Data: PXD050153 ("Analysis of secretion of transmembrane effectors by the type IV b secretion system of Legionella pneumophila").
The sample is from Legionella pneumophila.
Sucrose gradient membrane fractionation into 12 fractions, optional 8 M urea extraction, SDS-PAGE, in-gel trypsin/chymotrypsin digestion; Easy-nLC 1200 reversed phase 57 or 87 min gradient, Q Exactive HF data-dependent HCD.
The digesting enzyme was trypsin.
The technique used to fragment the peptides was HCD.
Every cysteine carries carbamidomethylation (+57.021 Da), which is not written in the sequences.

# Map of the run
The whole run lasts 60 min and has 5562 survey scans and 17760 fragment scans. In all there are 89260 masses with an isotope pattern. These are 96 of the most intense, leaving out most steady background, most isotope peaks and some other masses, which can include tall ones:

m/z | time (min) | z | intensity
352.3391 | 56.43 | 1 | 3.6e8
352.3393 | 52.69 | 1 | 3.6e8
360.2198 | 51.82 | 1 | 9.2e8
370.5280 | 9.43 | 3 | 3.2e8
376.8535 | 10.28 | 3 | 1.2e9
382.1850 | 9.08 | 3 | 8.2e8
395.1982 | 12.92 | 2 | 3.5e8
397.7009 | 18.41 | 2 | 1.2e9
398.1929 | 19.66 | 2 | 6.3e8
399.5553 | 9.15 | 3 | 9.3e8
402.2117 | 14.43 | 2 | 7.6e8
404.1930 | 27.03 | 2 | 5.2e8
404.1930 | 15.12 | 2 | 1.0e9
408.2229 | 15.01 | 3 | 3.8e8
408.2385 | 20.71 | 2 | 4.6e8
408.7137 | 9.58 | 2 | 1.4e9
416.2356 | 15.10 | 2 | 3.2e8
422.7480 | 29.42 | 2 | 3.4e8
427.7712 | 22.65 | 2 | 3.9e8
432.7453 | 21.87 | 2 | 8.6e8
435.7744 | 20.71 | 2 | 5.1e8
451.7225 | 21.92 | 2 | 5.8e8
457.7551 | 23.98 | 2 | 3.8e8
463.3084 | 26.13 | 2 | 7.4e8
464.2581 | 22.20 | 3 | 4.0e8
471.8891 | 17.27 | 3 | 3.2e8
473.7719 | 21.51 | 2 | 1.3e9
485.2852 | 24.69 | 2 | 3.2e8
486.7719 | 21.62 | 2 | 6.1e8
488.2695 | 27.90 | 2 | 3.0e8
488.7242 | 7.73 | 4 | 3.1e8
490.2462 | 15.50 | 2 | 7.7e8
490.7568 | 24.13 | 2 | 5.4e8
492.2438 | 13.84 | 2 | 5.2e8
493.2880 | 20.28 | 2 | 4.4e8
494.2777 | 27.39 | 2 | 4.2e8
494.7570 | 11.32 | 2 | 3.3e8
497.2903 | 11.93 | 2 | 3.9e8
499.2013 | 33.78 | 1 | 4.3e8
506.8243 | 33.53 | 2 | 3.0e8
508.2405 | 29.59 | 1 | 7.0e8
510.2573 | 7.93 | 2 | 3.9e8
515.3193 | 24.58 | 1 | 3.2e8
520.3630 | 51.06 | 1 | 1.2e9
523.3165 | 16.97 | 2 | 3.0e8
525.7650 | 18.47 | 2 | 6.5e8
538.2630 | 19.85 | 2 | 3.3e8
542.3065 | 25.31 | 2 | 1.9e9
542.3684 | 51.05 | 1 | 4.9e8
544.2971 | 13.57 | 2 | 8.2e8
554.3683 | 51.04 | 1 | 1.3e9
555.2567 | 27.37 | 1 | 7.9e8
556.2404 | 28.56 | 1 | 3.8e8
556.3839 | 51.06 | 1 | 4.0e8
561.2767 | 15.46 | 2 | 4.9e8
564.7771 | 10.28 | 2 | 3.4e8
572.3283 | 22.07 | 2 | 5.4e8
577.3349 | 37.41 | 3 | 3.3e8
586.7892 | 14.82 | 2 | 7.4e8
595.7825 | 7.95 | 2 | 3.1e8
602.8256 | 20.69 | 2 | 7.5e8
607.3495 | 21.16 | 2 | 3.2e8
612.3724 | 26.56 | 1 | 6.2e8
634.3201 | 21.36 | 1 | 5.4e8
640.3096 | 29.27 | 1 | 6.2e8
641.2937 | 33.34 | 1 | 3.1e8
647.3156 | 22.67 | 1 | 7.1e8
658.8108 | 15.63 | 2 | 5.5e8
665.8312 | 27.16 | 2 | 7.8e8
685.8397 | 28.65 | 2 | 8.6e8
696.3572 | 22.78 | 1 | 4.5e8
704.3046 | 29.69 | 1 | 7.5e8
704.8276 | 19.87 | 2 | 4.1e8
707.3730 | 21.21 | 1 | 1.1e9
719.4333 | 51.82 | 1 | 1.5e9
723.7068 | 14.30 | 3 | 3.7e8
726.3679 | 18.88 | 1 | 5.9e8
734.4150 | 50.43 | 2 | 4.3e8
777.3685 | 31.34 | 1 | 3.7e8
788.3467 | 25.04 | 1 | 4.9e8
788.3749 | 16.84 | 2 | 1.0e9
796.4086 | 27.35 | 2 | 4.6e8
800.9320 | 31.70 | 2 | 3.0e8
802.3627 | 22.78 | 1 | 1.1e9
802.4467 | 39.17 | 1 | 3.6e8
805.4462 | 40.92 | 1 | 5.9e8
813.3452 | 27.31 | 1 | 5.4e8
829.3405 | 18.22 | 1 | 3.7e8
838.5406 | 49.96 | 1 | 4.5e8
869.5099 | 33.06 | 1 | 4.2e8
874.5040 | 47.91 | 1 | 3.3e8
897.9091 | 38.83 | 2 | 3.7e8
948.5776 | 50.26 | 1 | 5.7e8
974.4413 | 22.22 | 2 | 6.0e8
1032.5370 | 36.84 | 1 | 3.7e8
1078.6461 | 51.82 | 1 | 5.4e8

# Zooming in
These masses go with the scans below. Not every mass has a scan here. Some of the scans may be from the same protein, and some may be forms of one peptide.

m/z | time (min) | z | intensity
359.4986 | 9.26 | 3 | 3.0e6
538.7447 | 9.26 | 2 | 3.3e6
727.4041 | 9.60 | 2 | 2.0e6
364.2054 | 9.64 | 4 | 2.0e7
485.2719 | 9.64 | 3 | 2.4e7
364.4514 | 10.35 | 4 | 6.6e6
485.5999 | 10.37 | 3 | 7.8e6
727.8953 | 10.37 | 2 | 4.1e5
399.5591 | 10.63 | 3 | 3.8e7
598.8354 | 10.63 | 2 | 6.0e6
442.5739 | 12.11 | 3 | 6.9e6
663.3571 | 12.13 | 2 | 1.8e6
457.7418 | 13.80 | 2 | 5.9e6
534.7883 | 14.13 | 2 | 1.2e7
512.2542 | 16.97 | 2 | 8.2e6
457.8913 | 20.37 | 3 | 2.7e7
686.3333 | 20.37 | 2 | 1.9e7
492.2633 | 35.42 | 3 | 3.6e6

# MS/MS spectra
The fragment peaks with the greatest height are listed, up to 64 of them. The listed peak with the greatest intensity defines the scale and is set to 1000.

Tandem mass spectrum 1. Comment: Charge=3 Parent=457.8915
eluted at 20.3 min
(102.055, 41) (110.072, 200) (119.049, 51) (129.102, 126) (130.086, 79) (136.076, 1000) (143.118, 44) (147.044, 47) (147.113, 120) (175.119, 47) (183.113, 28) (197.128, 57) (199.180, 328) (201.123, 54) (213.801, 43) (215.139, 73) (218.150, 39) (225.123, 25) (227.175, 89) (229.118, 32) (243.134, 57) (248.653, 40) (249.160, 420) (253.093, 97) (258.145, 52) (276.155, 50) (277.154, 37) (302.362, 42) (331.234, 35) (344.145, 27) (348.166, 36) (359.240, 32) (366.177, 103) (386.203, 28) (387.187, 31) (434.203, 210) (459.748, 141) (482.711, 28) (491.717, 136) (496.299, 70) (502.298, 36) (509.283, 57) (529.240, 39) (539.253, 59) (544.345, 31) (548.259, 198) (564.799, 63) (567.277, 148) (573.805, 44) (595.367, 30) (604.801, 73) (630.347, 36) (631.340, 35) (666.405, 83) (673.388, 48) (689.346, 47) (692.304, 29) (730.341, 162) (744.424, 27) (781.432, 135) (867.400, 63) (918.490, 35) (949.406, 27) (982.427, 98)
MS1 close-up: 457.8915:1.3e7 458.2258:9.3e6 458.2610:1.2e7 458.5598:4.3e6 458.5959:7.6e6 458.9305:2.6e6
Peak annotations:
102.055 imm E
110.072 imm H
129.102 y1-H2O
130.086 y1-NH3
136.076 imm Y
147.113 y1
201.123 int ID-CO
229.118 int ID
249.160 a2
253.093 int DH
258.145 y2-H2O
276.155 y2
277.154 b2
366.177 int IDH
386.203 y3-H2O
387.187 y3-NH3
434.203 y6++
482.711 y7-H2O++
491.717 y7++
529.240 int IDHY
539.253 y8-H2O++
548.259 y8++
567.277 y4
604.801 y9++
730.341 y5
867.400 y6
982.427 y7
Best hit: YIIDHYYQEK
Estimated probability: 0.99
Lower-ranked matches: nothing close
Source protein: Thioesterase domain-containing protein (O6C86_03805, A0AAN2UY02)
Probably co-isolated: LLEVHDAVHAIR (3+, m/z 458.26): y1 175.119, b2 227.175, y3 359.240, y4 496.299, y5 595.367, y6 666.405, y7 781.432, y8 918.490

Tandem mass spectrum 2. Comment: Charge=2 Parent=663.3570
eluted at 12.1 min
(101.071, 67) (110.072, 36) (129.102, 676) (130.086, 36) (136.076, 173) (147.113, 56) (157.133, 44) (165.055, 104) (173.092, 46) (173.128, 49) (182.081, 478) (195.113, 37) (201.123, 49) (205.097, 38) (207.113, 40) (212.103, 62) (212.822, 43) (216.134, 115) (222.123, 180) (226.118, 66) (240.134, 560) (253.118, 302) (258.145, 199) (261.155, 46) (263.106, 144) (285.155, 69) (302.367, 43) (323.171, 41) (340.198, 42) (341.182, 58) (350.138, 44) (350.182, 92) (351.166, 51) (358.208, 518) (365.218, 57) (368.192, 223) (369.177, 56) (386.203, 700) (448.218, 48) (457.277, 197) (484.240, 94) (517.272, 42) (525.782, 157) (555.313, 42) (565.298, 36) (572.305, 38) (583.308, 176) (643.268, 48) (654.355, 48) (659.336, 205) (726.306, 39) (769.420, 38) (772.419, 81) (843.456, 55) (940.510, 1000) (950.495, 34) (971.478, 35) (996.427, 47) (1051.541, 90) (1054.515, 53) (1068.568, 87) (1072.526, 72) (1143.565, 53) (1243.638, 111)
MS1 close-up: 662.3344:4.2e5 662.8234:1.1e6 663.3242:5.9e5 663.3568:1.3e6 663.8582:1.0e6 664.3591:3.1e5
Peak annotations:
101.071 imm Q
129.102 y1-H2O
130.086 y1-NH3
147.113 y1
173.128 int IS-CO
201.123 int IS
212.103 int PN
226.118 int QP
240.134 b2-H2O
258.145 b2
261.155 y2
340.198 y3-H2O
341.182 y3-NH3
358.208 y3
368.192 b3-H2O
369.177 b3-NH3
386.203 b3
457.277 y4
484.240 int PAISD
525.782 y10-H2O++
572.305 y5
583.308 int PAISDV
654.355 precursor-H2O++
659.336 y6
772.419 y7
843.456 y8
940.510 y9
950.495 b9-H2O
1051.541 y10-NH3
1068.568 y10
Best hit: EKQPAISDVPNK
Estimated probability: 0.99
Lower-ranked matches: nothing close
Source protein: Thioesterase domain-containing protein (O6C86_03805, A0AAN2UY02)

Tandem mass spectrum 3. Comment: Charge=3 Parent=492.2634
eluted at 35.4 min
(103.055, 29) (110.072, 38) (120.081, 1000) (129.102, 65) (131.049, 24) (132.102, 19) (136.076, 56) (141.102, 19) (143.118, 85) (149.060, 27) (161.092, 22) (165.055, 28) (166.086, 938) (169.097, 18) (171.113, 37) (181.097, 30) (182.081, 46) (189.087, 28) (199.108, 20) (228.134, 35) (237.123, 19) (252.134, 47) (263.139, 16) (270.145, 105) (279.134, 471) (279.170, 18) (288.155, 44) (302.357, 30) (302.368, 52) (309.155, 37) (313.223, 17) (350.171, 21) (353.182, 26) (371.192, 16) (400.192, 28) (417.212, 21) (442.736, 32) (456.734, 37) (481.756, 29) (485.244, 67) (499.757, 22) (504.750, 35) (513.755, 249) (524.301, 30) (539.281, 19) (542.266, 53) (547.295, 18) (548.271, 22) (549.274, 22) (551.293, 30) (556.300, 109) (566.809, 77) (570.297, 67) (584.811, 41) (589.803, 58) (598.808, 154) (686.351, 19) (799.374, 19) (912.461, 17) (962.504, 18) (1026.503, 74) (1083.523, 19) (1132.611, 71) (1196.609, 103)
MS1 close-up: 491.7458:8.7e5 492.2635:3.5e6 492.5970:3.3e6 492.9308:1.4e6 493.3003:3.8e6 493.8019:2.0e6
Peak annotations:
110.072 imm H
120.081 imm F
143.118 int LG-CO
166.086 y1
169.097 b2-NH3
171.113 int LG
199.108 b4-NH3++
228.134 int LGG
279.170 y2
400.192 b7++
456.734 b8++
485.244 b9++
504.750 b10-H2O++
513.755 b10++
551.293 b5
570.297 b11++
589.803 b12-H2O++
598.808 b12++
799.374 b7
912.461 b8
962.504 b10-CH4SO
1026.503 b10
1132.611 b12-CH4SO
1196.609 b12
Best hit: KGEVHTM(+15.99)LGGLGIF
Estimated probability: 0.99
Lower-ranked matches: nothing close
Source protein: Thioesterase domain-containing protein (O6C86_03805, A0AAN2UY02)

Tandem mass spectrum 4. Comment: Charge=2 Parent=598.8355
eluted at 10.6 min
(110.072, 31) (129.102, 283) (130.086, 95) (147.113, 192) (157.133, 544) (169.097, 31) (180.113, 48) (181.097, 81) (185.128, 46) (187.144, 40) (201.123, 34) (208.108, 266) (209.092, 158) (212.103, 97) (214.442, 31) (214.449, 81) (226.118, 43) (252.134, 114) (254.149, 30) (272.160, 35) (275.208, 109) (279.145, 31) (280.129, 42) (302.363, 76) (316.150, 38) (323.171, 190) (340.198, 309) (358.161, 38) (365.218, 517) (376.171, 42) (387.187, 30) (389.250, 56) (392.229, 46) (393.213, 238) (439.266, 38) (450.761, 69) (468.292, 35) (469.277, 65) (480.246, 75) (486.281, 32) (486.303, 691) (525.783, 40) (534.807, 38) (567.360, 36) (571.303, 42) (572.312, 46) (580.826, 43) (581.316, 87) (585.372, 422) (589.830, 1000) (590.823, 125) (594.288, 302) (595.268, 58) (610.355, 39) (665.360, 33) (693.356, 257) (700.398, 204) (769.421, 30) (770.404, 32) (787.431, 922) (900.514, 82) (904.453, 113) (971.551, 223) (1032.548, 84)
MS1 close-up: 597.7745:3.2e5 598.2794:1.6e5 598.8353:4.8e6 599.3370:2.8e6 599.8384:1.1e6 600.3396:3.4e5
Peak annotations:
129.102 y1-H2O
130.086 y1-NH3
147.113 y1
157.133 int AI-CO
169.097 int PA
185.128 int AI
201.123 int IS
208.108 b2-H2O
209.092 b2-NH3
212.103 int PN
226.118 b2
254.149 int AIS-H2O
272.160 int AIS
275.208 y2
279.145 b3-H2O
280.129 b3-NH3
316.150 int ISD
340.198 int PNK
387.187 int AISD
389.250 y3
392.229 b4-H2O
393.213 b4-NH3
439.266 int VPNK
450.761 y8++
468.292 y4-H2O
469.277 y4-NH3
480.246 b5-NH3
486.281 y9++
486.303 y4
525.783 b10++
534.807 y10++
585.372 y5
589.830 precursor-H2O++
594.288 b6-H2O
595.268 b6-NH3
693.356 b7-H2O
700.398 y6
769.421 y7-H2O
770.404 y7-NH3
787.431 y7
900.514 y8
904.453 b9-H2O
971.551 y9
1032.548 b10-H2O
Best hit: QPAISDVPNKK
Estimated probability: 0.99
Lower-ranked matches: nothing close
Source protein: Thioesterase domain-containing protein (O6C86_03805, A0AAN2UY02)

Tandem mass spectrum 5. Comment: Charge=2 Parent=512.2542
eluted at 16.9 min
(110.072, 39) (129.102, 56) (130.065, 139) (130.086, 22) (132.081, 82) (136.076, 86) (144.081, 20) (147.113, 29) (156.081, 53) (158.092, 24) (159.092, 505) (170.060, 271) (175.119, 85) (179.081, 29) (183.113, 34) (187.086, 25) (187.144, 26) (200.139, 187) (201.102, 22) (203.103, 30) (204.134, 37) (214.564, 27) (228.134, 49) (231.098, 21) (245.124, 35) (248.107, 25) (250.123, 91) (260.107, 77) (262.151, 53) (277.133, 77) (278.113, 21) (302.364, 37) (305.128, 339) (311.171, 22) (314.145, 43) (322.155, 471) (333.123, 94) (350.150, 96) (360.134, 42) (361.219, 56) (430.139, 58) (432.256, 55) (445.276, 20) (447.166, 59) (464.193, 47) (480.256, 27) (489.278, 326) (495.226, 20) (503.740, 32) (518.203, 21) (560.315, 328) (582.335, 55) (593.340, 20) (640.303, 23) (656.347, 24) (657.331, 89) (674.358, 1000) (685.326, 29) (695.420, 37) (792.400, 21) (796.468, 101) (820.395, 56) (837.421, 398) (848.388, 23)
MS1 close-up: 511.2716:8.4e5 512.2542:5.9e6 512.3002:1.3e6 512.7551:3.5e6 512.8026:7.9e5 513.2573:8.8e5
Peak annotations:
136.076 imm Y
158.092 y1-NH3
159.092 imm W
175.119 y1
228.134 int GAV
245.124 y2-NH3
262.151 y2
278.113 int YN
314.145 int NAGA
322.155 a2
350.150 b2
361.219 y3
432.256 y4
447.166 b3-NH3
464.193 b3
489.278 y5
503.740 precursor-NH3++
518.203 b4-NH3
560.315 y6
656.347 y7-H2O
657.331 y7-NH3
674.358 y7
820.395 y8-NH3
837.421 y8
Best hit: WYNAGAVSR
Estimated probability: 0.99
Lower-ranked matches: nothing close
Source protein: Thioesterase domain-containing protein (O6C86_03805, A0AAN2UY02)

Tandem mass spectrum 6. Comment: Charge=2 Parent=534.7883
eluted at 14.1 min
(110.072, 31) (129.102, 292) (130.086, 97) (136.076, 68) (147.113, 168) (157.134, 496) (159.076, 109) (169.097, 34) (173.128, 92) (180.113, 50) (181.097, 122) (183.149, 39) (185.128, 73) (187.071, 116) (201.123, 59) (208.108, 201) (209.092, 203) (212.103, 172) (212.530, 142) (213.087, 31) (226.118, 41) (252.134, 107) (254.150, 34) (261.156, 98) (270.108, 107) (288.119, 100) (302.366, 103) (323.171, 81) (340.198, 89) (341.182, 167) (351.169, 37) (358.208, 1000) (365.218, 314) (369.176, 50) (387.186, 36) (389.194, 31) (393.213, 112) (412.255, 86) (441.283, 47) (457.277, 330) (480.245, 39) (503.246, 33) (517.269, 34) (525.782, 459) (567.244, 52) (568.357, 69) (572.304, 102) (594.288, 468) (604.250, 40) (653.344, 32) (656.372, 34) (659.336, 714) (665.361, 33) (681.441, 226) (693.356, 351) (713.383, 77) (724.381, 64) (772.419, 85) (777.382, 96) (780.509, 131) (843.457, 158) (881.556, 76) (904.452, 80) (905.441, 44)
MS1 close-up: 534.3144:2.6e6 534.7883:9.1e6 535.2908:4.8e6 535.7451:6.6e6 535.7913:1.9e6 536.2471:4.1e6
Against scan 4, the neutral mass is about 128.09 Da lighter. Recurring here: scan 4's b2 and y1. Moved by the same mass: scan 4's y3 to 261.156 (y2 here), y4 to 358.208 (y3 here), y5 to 457.277 (y4 here), y6 to 572.304 (y5 here), y7 to 659.336 (y6 here).
Peak annotations:
129.102 y1-H2O
130.086 y1-NH3
147.113 y1
157.134 int AI-CO
169.097 int PA
173.128 int IS-CO
185.128 int AI
201.123 int IS
208.108 b2-H2O
209.092 b2-NH3
212.103 int PN
226.118 b2
261.156 y2
340.198 y3-H2O
341.182 y3-NH3
358.208 y3
387.186 int AISD
393.213 b4-NH3
457.277 y4
480.245 b5-NH3
525.782 precursor-H2O++
572.304 y5
594.288 b6-H2O
659.336 y6
693.356 b7-H2O
772.419 y7
843.457 y8
904.452 b9-H2O
905.441 b9-NH3
Best hit: QPAISDVPNK
Estimated probability: 0.99
Lower-ranked matches: nothing close
Source protein: Thioesterase domain-containing protein (O6C86_03805, A0AAN2UY02)

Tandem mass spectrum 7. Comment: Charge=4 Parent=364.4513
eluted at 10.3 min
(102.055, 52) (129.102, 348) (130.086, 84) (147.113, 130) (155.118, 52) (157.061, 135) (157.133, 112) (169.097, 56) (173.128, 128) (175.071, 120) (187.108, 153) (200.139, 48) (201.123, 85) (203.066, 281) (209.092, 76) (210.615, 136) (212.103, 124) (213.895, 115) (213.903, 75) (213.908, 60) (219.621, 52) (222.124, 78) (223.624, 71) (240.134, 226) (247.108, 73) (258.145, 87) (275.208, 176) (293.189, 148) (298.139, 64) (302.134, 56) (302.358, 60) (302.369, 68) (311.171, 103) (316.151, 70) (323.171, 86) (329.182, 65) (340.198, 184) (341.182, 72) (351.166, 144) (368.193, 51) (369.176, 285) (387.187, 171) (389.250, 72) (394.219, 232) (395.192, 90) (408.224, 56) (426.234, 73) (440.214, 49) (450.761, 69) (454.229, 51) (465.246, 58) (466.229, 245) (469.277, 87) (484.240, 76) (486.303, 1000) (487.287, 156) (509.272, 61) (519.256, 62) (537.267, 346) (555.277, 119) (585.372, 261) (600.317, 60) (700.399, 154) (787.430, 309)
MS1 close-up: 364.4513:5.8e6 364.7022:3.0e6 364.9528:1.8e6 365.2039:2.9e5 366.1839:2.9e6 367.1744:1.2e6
Relative to scan 4, this peptide measures about 258.12 Da heavier. The peaks in common include scan 4's y1, y2, y3, y4, y5, y6, y7 and y8++. Shifted by that mass: scan 4's b2 to 484.240 (b4 here).
Peak annotations:
102.055 a1
129.102 y1-H2O
130.086 y1-NH3
147.113 y1
169.097 int PA
173.128 int IS-CO
175.071 int SD-CO
201.123 int IS
203.066 int SD
212.103 int PN
240.134 b2-H2O
258.145 b2
275.208 y2
293.189 y5++
298.139 int Q(+0.98)PA
302.134 int SDV
311.171 int VPN
316.151 int ISD
340.198 int PNK
369.176 b3-H2O
387.187 b3
389.250 y3
394.219 y7++
426.234 int KQ(+0.98)PA
450.761 y8++
466.229 b4-H2O
469.277 y4-NH3
484.240 b4
486.303 y4
537.267 b5-H2O
555.277 b5
585.372 y5
700.399 y6
787.430 y7
Best hit: EKQ(+0.98)PAISDVPNKK
Estimated probability: 0.98
Lower-ranked matches: nothing close
Source protein: Thioesterase domain-containing protein (O6C86_03805, A0AAN2UY02)

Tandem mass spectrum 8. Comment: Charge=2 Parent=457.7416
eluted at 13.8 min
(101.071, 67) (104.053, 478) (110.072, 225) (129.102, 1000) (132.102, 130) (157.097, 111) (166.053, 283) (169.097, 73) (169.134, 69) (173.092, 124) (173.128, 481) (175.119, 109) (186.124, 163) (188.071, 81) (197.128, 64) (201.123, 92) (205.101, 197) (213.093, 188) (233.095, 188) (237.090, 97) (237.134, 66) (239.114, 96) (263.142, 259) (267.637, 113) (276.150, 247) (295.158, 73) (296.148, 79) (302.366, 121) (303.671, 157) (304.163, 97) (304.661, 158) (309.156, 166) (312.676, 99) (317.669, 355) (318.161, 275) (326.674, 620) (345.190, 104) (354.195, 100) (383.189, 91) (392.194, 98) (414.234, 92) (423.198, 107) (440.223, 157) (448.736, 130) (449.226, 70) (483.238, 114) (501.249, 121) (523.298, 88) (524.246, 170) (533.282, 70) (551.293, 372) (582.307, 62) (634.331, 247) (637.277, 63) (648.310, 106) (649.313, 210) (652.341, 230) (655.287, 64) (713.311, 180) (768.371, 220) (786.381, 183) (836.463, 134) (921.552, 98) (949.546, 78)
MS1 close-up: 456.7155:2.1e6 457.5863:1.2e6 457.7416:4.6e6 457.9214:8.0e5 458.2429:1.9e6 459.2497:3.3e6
Peak annotations:
104.053 imm M
110.072 imm H
132.102 y1
169.097 b2-NH3
186.124 b2
205.101 int TM-CO
233.095 int TM
237.134 int VH
239.114 int HT
263.142 y2
267.637 b5-NH3++
276.150 b5++
317.669 b6-H2O++
318.161 b6-NH3++
326.674 b6++
383.189 b7-H2O++
392.194 b7++
414.234 b4
423.198 int GEVH
448.736 precursor-H2O++
449.226 precursor-NH3++
483.238 y4-H2O
501.249 y4
523.298 a5
533.282 b5-H2O
551.293 b5
582.307 y5-H2O
634.331 b6-H2O
652.341 b6
768.371 y7-H2O
786.381 y7
Best hit: KGEVHTML
Estimated probability: 0.99
Lower-ranked matches: nothing close
Source protein: Thioesterase domain-containing protein (O6C86_03805, A0AAN2UY02)

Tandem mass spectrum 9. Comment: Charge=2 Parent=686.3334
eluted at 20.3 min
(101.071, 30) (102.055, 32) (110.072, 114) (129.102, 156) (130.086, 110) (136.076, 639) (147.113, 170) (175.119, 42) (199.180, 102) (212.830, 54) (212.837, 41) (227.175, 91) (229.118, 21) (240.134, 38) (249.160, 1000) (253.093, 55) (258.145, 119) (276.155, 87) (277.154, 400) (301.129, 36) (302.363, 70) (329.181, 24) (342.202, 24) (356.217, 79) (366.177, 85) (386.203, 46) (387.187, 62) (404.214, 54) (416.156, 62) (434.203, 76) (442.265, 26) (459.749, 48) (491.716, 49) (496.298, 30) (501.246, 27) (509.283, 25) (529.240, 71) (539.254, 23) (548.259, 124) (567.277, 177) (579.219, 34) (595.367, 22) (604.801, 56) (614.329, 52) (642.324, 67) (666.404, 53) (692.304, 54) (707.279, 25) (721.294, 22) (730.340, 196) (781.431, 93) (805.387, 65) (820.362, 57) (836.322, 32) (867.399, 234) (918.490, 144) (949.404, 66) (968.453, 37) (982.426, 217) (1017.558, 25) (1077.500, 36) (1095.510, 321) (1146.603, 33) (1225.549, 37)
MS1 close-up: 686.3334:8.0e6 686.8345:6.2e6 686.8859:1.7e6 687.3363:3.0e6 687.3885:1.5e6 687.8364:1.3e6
Same neutral mass as scan 1, in a different charge state and at about the same time. Recurring here: scan 1's y4, y5, y6, y6++, y7, y7++, y8++ and y9++.
Peak annotations:
101.071 imm Q
102.055 imm E
110.072 imm H
129.102 y1-H2O
130.086 y1-NH3
136.076 imm Y
147.113 y1
199.180 int II-CO
227.175 int II
229.118 int ID
249.160 a2
253.093 int DH
258.145 y2-H2O
276.155 y2
277.154 b2
301.129 int HY
342.202 int IID
366.177 int IDH
386.203 y3-H2O
387.187 y3-NH3
404.214 y3
416.156 int DHY
434.203 y6++
491.716 y7++
529.240 int IDHY
539.254 y8-H2O++
548.259 y8++
567.277 y4
579.219 int DHYY
604.801 y9++
614.329 a5
642.324 b5
730.340 y5
805.387 b6
867.399 y6
968.453 b7
982.426 y7
1077.500 y8-H2O
1095.510 y8
1225.549 b9
Best hit: YIIDHYYQEK
Estimated probability: 0.99
Lower-ranked matches: nothing close
Source protein: Thioesterase domain-containing protein (O6C86_03805, A0AAN2UY02)

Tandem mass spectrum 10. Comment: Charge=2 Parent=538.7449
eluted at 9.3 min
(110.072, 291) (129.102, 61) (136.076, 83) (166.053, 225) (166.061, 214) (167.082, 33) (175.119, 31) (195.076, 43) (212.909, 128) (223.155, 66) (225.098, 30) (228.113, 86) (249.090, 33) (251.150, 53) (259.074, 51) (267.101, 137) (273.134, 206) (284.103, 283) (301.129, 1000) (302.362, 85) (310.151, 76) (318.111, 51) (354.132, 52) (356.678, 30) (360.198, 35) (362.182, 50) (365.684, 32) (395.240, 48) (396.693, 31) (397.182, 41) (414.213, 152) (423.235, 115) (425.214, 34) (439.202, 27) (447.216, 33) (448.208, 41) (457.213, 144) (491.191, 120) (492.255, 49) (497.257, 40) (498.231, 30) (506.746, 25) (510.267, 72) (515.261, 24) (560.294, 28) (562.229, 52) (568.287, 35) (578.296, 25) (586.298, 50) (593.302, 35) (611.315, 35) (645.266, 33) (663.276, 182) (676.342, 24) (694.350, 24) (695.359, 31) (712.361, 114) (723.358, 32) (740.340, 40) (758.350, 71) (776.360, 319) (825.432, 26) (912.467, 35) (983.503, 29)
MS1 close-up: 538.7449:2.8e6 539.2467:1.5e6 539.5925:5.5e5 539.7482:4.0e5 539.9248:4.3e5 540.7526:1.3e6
Peak annotations:
110.072 imm H
136.076 imm Y
166.053 y1
223.155 int HI-CO
225.098 int HS
249.090 y2-H2O
251.150 int HI
267.101 y2
273.134 a2
301.129 b2
310.151 int TAH
354.132 y3
362.182 b6++
396.693 b7-H2O++
397.182 int TAHS
414.213 b3
423.235 int HITA
425.214 y8-CH4SO++
447.216 b8-H2O++
448.208 y8-H2O++
457.213 y8++
491.191 y4
498.231 y5-CH4SO
506.746 precursor-CH4SO++
515.261 b4
562.229 y5
568.287 b5-H2O
586.298 b5
645.266 y6-H2O
663.276 y6
695.359 a6
712.361 y7-CH4SO
723.358 b6
758.350 y7-H2O
776.360 y7
Best hit: YHITAHSTM(+15.99)
Estimated probability: 0.99
Lower-ranked matches: nothing close
Source protein: Thioesterase domain-containing protein (O6C86_03805, A0AAN2UY02)

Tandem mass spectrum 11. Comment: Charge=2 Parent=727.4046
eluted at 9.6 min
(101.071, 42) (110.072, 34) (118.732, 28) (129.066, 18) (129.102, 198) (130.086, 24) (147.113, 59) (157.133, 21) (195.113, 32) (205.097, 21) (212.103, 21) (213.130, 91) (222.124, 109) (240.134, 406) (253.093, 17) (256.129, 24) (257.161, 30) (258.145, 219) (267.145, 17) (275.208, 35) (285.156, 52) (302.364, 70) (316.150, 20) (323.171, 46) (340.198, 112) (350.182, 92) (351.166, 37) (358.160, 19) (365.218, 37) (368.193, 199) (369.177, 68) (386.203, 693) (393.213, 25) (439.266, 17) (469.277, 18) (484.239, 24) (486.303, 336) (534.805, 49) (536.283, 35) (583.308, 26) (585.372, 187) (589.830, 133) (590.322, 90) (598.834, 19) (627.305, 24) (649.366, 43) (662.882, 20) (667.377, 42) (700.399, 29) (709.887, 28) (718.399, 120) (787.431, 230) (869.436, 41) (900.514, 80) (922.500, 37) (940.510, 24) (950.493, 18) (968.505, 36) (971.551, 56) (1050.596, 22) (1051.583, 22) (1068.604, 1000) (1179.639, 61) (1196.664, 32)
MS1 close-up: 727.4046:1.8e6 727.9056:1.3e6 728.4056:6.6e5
Relative to scan 7, this peptide measures about 0.98 Da lighter. The peaks in common include scan 7's b2, y1, y2, y4, y5, y6 and y7. Moved by the same mass: that scan's b3 to 386.203.
Peak annotations:
101.071 imm Q
129.102 y1-H2O
130.086 y1-NH3
147.113 y1
212.103 int PN
240.134 b2-H2O
257.161 int KQ
258.145 b2
275.208 y2
316.150 int ISD
340.198 int PNK
368.193 b3-H2O
369.177 b3-NH3
386.203 b3
439.266 int VPNK
469.277 y4-NH3
484.239 int PAISD
486.303 y4
534.805 y10++
536.283 b5-H2O
583.308 int PAISDV
585.372 y5
589.830 y11-H2O++
590.322 y11-NH3++
598.834 y11++
649.366 b6-H2O
662.882 y12++
667.377 b6
700.399 y6
718.399 precursor-H2O++
787.431 y7
869.436 b8
900.514 y8
940.510 a9
950.493 b9-H2O
968.505 b9
971.551 y9
1050.596 y10-H2O
1051.583 y10-NH3
1068.604 y10
1179.639 y11-NH3
1196.664 y11
Best hit: EKQPAISDVPNKK
Estimated probability: 0.99
Lower-ranked matches: nothing close
Source protein: Thioesterase domain-containing protein (O6C86_03805, A0AAN2UY02)

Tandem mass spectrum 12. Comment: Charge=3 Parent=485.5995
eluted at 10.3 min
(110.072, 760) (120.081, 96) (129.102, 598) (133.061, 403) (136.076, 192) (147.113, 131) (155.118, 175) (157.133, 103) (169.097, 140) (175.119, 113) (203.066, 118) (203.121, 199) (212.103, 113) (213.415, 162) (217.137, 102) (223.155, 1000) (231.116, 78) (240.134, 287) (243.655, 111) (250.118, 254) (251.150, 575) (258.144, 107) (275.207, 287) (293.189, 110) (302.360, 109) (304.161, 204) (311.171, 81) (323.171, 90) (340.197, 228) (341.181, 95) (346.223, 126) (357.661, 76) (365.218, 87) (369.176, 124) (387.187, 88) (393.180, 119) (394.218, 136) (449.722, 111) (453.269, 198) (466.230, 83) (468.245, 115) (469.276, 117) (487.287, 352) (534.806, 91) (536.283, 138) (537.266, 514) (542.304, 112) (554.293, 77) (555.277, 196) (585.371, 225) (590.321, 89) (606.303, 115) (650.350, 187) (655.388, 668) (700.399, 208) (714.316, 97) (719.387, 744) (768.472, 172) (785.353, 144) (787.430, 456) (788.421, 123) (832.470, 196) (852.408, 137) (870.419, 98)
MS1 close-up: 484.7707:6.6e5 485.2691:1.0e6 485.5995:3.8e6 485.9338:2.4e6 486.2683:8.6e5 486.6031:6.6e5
Same neutral mass as scan 7, in a different charge state and at about the same time. The peaks in common include scan 7's b5, y1, y2, y5, y5++, y6, y7 and y7++.
Peak annotations:
129.102 y1-H2O
147.113 y1
240.134 b2-H2O
243.655 y4++
258.144 b2
275.207 y2
293.189 y5++
311.171 int VPN
340.197 int PNK
369.176 b3-H2O
387.187 b3
394.218 y7++
466.230 b4-H2O
469.276 y4-NH3
534.806 y10++
537.266 b5-H2O
555.277 b5
585.371 y5
590.321 y11-H2O++
650.350 b6-H2O
700.399 y6
787.430 y7
852.408 b8-H2O
870.419 b8
Best hit: EKQ(+0.98)PAISDVPNKK
Estimated probability: 0.99
Lower-ranked matches: nothing close
Source protein: Thioesterase domain-containing protein (O6C86_03805, A0AAN2UY02)

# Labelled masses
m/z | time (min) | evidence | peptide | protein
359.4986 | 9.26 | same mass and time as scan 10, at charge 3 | YHITAHSTM(+15.99) | Thioesterase domain-containing protein (A0AAN2UY02)
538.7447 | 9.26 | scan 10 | YHITAHSTM(+15.99) | Thioesterase domain-containing protein (A0AAN2UY02)
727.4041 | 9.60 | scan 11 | EKQPAISDVPNKK | Thioesterase domain-containing protein (A0AAN2UY02)
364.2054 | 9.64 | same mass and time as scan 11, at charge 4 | EKQPAISDVPNKK | Thioesterase domain-containing protein (A0AAN2UY02)
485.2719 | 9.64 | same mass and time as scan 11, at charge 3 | EKQPAISDVPNKK | Thioesterase domain-containing protein (A0AAN2UY02)
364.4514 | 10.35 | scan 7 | EKQ(+0.98)PAISDVPNKK | Thioesterase domain-containing protein (A0AAN2UY02)
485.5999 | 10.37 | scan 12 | EKQ(+0.98)PAISDVPNKK | Thioesterase domain-containing protein (A0AAN2UY02)
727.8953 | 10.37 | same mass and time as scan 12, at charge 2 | EKQ(+0.98)PAISDVPNKK | Thioesterase domain-containing protein (A0AAN2UY02)
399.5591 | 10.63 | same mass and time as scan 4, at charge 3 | QPAISDVPNKK | Thioesterase domain-containing protein (A0AAN2UY02)
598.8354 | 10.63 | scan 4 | QPAISDVPNKK | Thioesterase domain-containing protein (A0AAN2UY02)
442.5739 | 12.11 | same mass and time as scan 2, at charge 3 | EKQPAISDVPNK | Thioesterase domain-containing protein (A0AAN2UY02)
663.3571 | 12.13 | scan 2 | EKQPAISDVPNK | Thioesterase domain-containing protein (A0AAN2UY02)
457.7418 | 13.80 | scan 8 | KGEVHTML | Thioesterase domain-containing protein (A0AAN2UY02)
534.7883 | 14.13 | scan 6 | QPAISDVPNK | Thioesterase domain-containing protein (A0AAN2UY02)
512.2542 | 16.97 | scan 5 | WYNAGAVSR | Thioesterase domain-containing protein (A0AAN2UY02)
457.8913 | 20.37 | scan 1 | YIIDHYYQEK | Thioesterase domain-containing protein (A0AAN2UY02)
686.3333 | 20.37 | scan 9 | YIIDHYYQEK | Thioesterase domain-containing protein (A0AAN2UY02)
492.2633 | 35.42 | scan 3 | KGEVHTM(+15.99)LGGLGIF | Thioesterase domain-containing protein (A0AAN2UY02)

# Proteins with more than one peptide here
- Scans 1, 2, 3, 4, 5, 6, 7, 8, 9, 10, 11 and 12: 9 peptides of Thioesterase domain-containing protein (O6C86_03805, A0AAN2UY02). These scans cover residues 41-53, 63-76 and 91-118 of its 241 residues.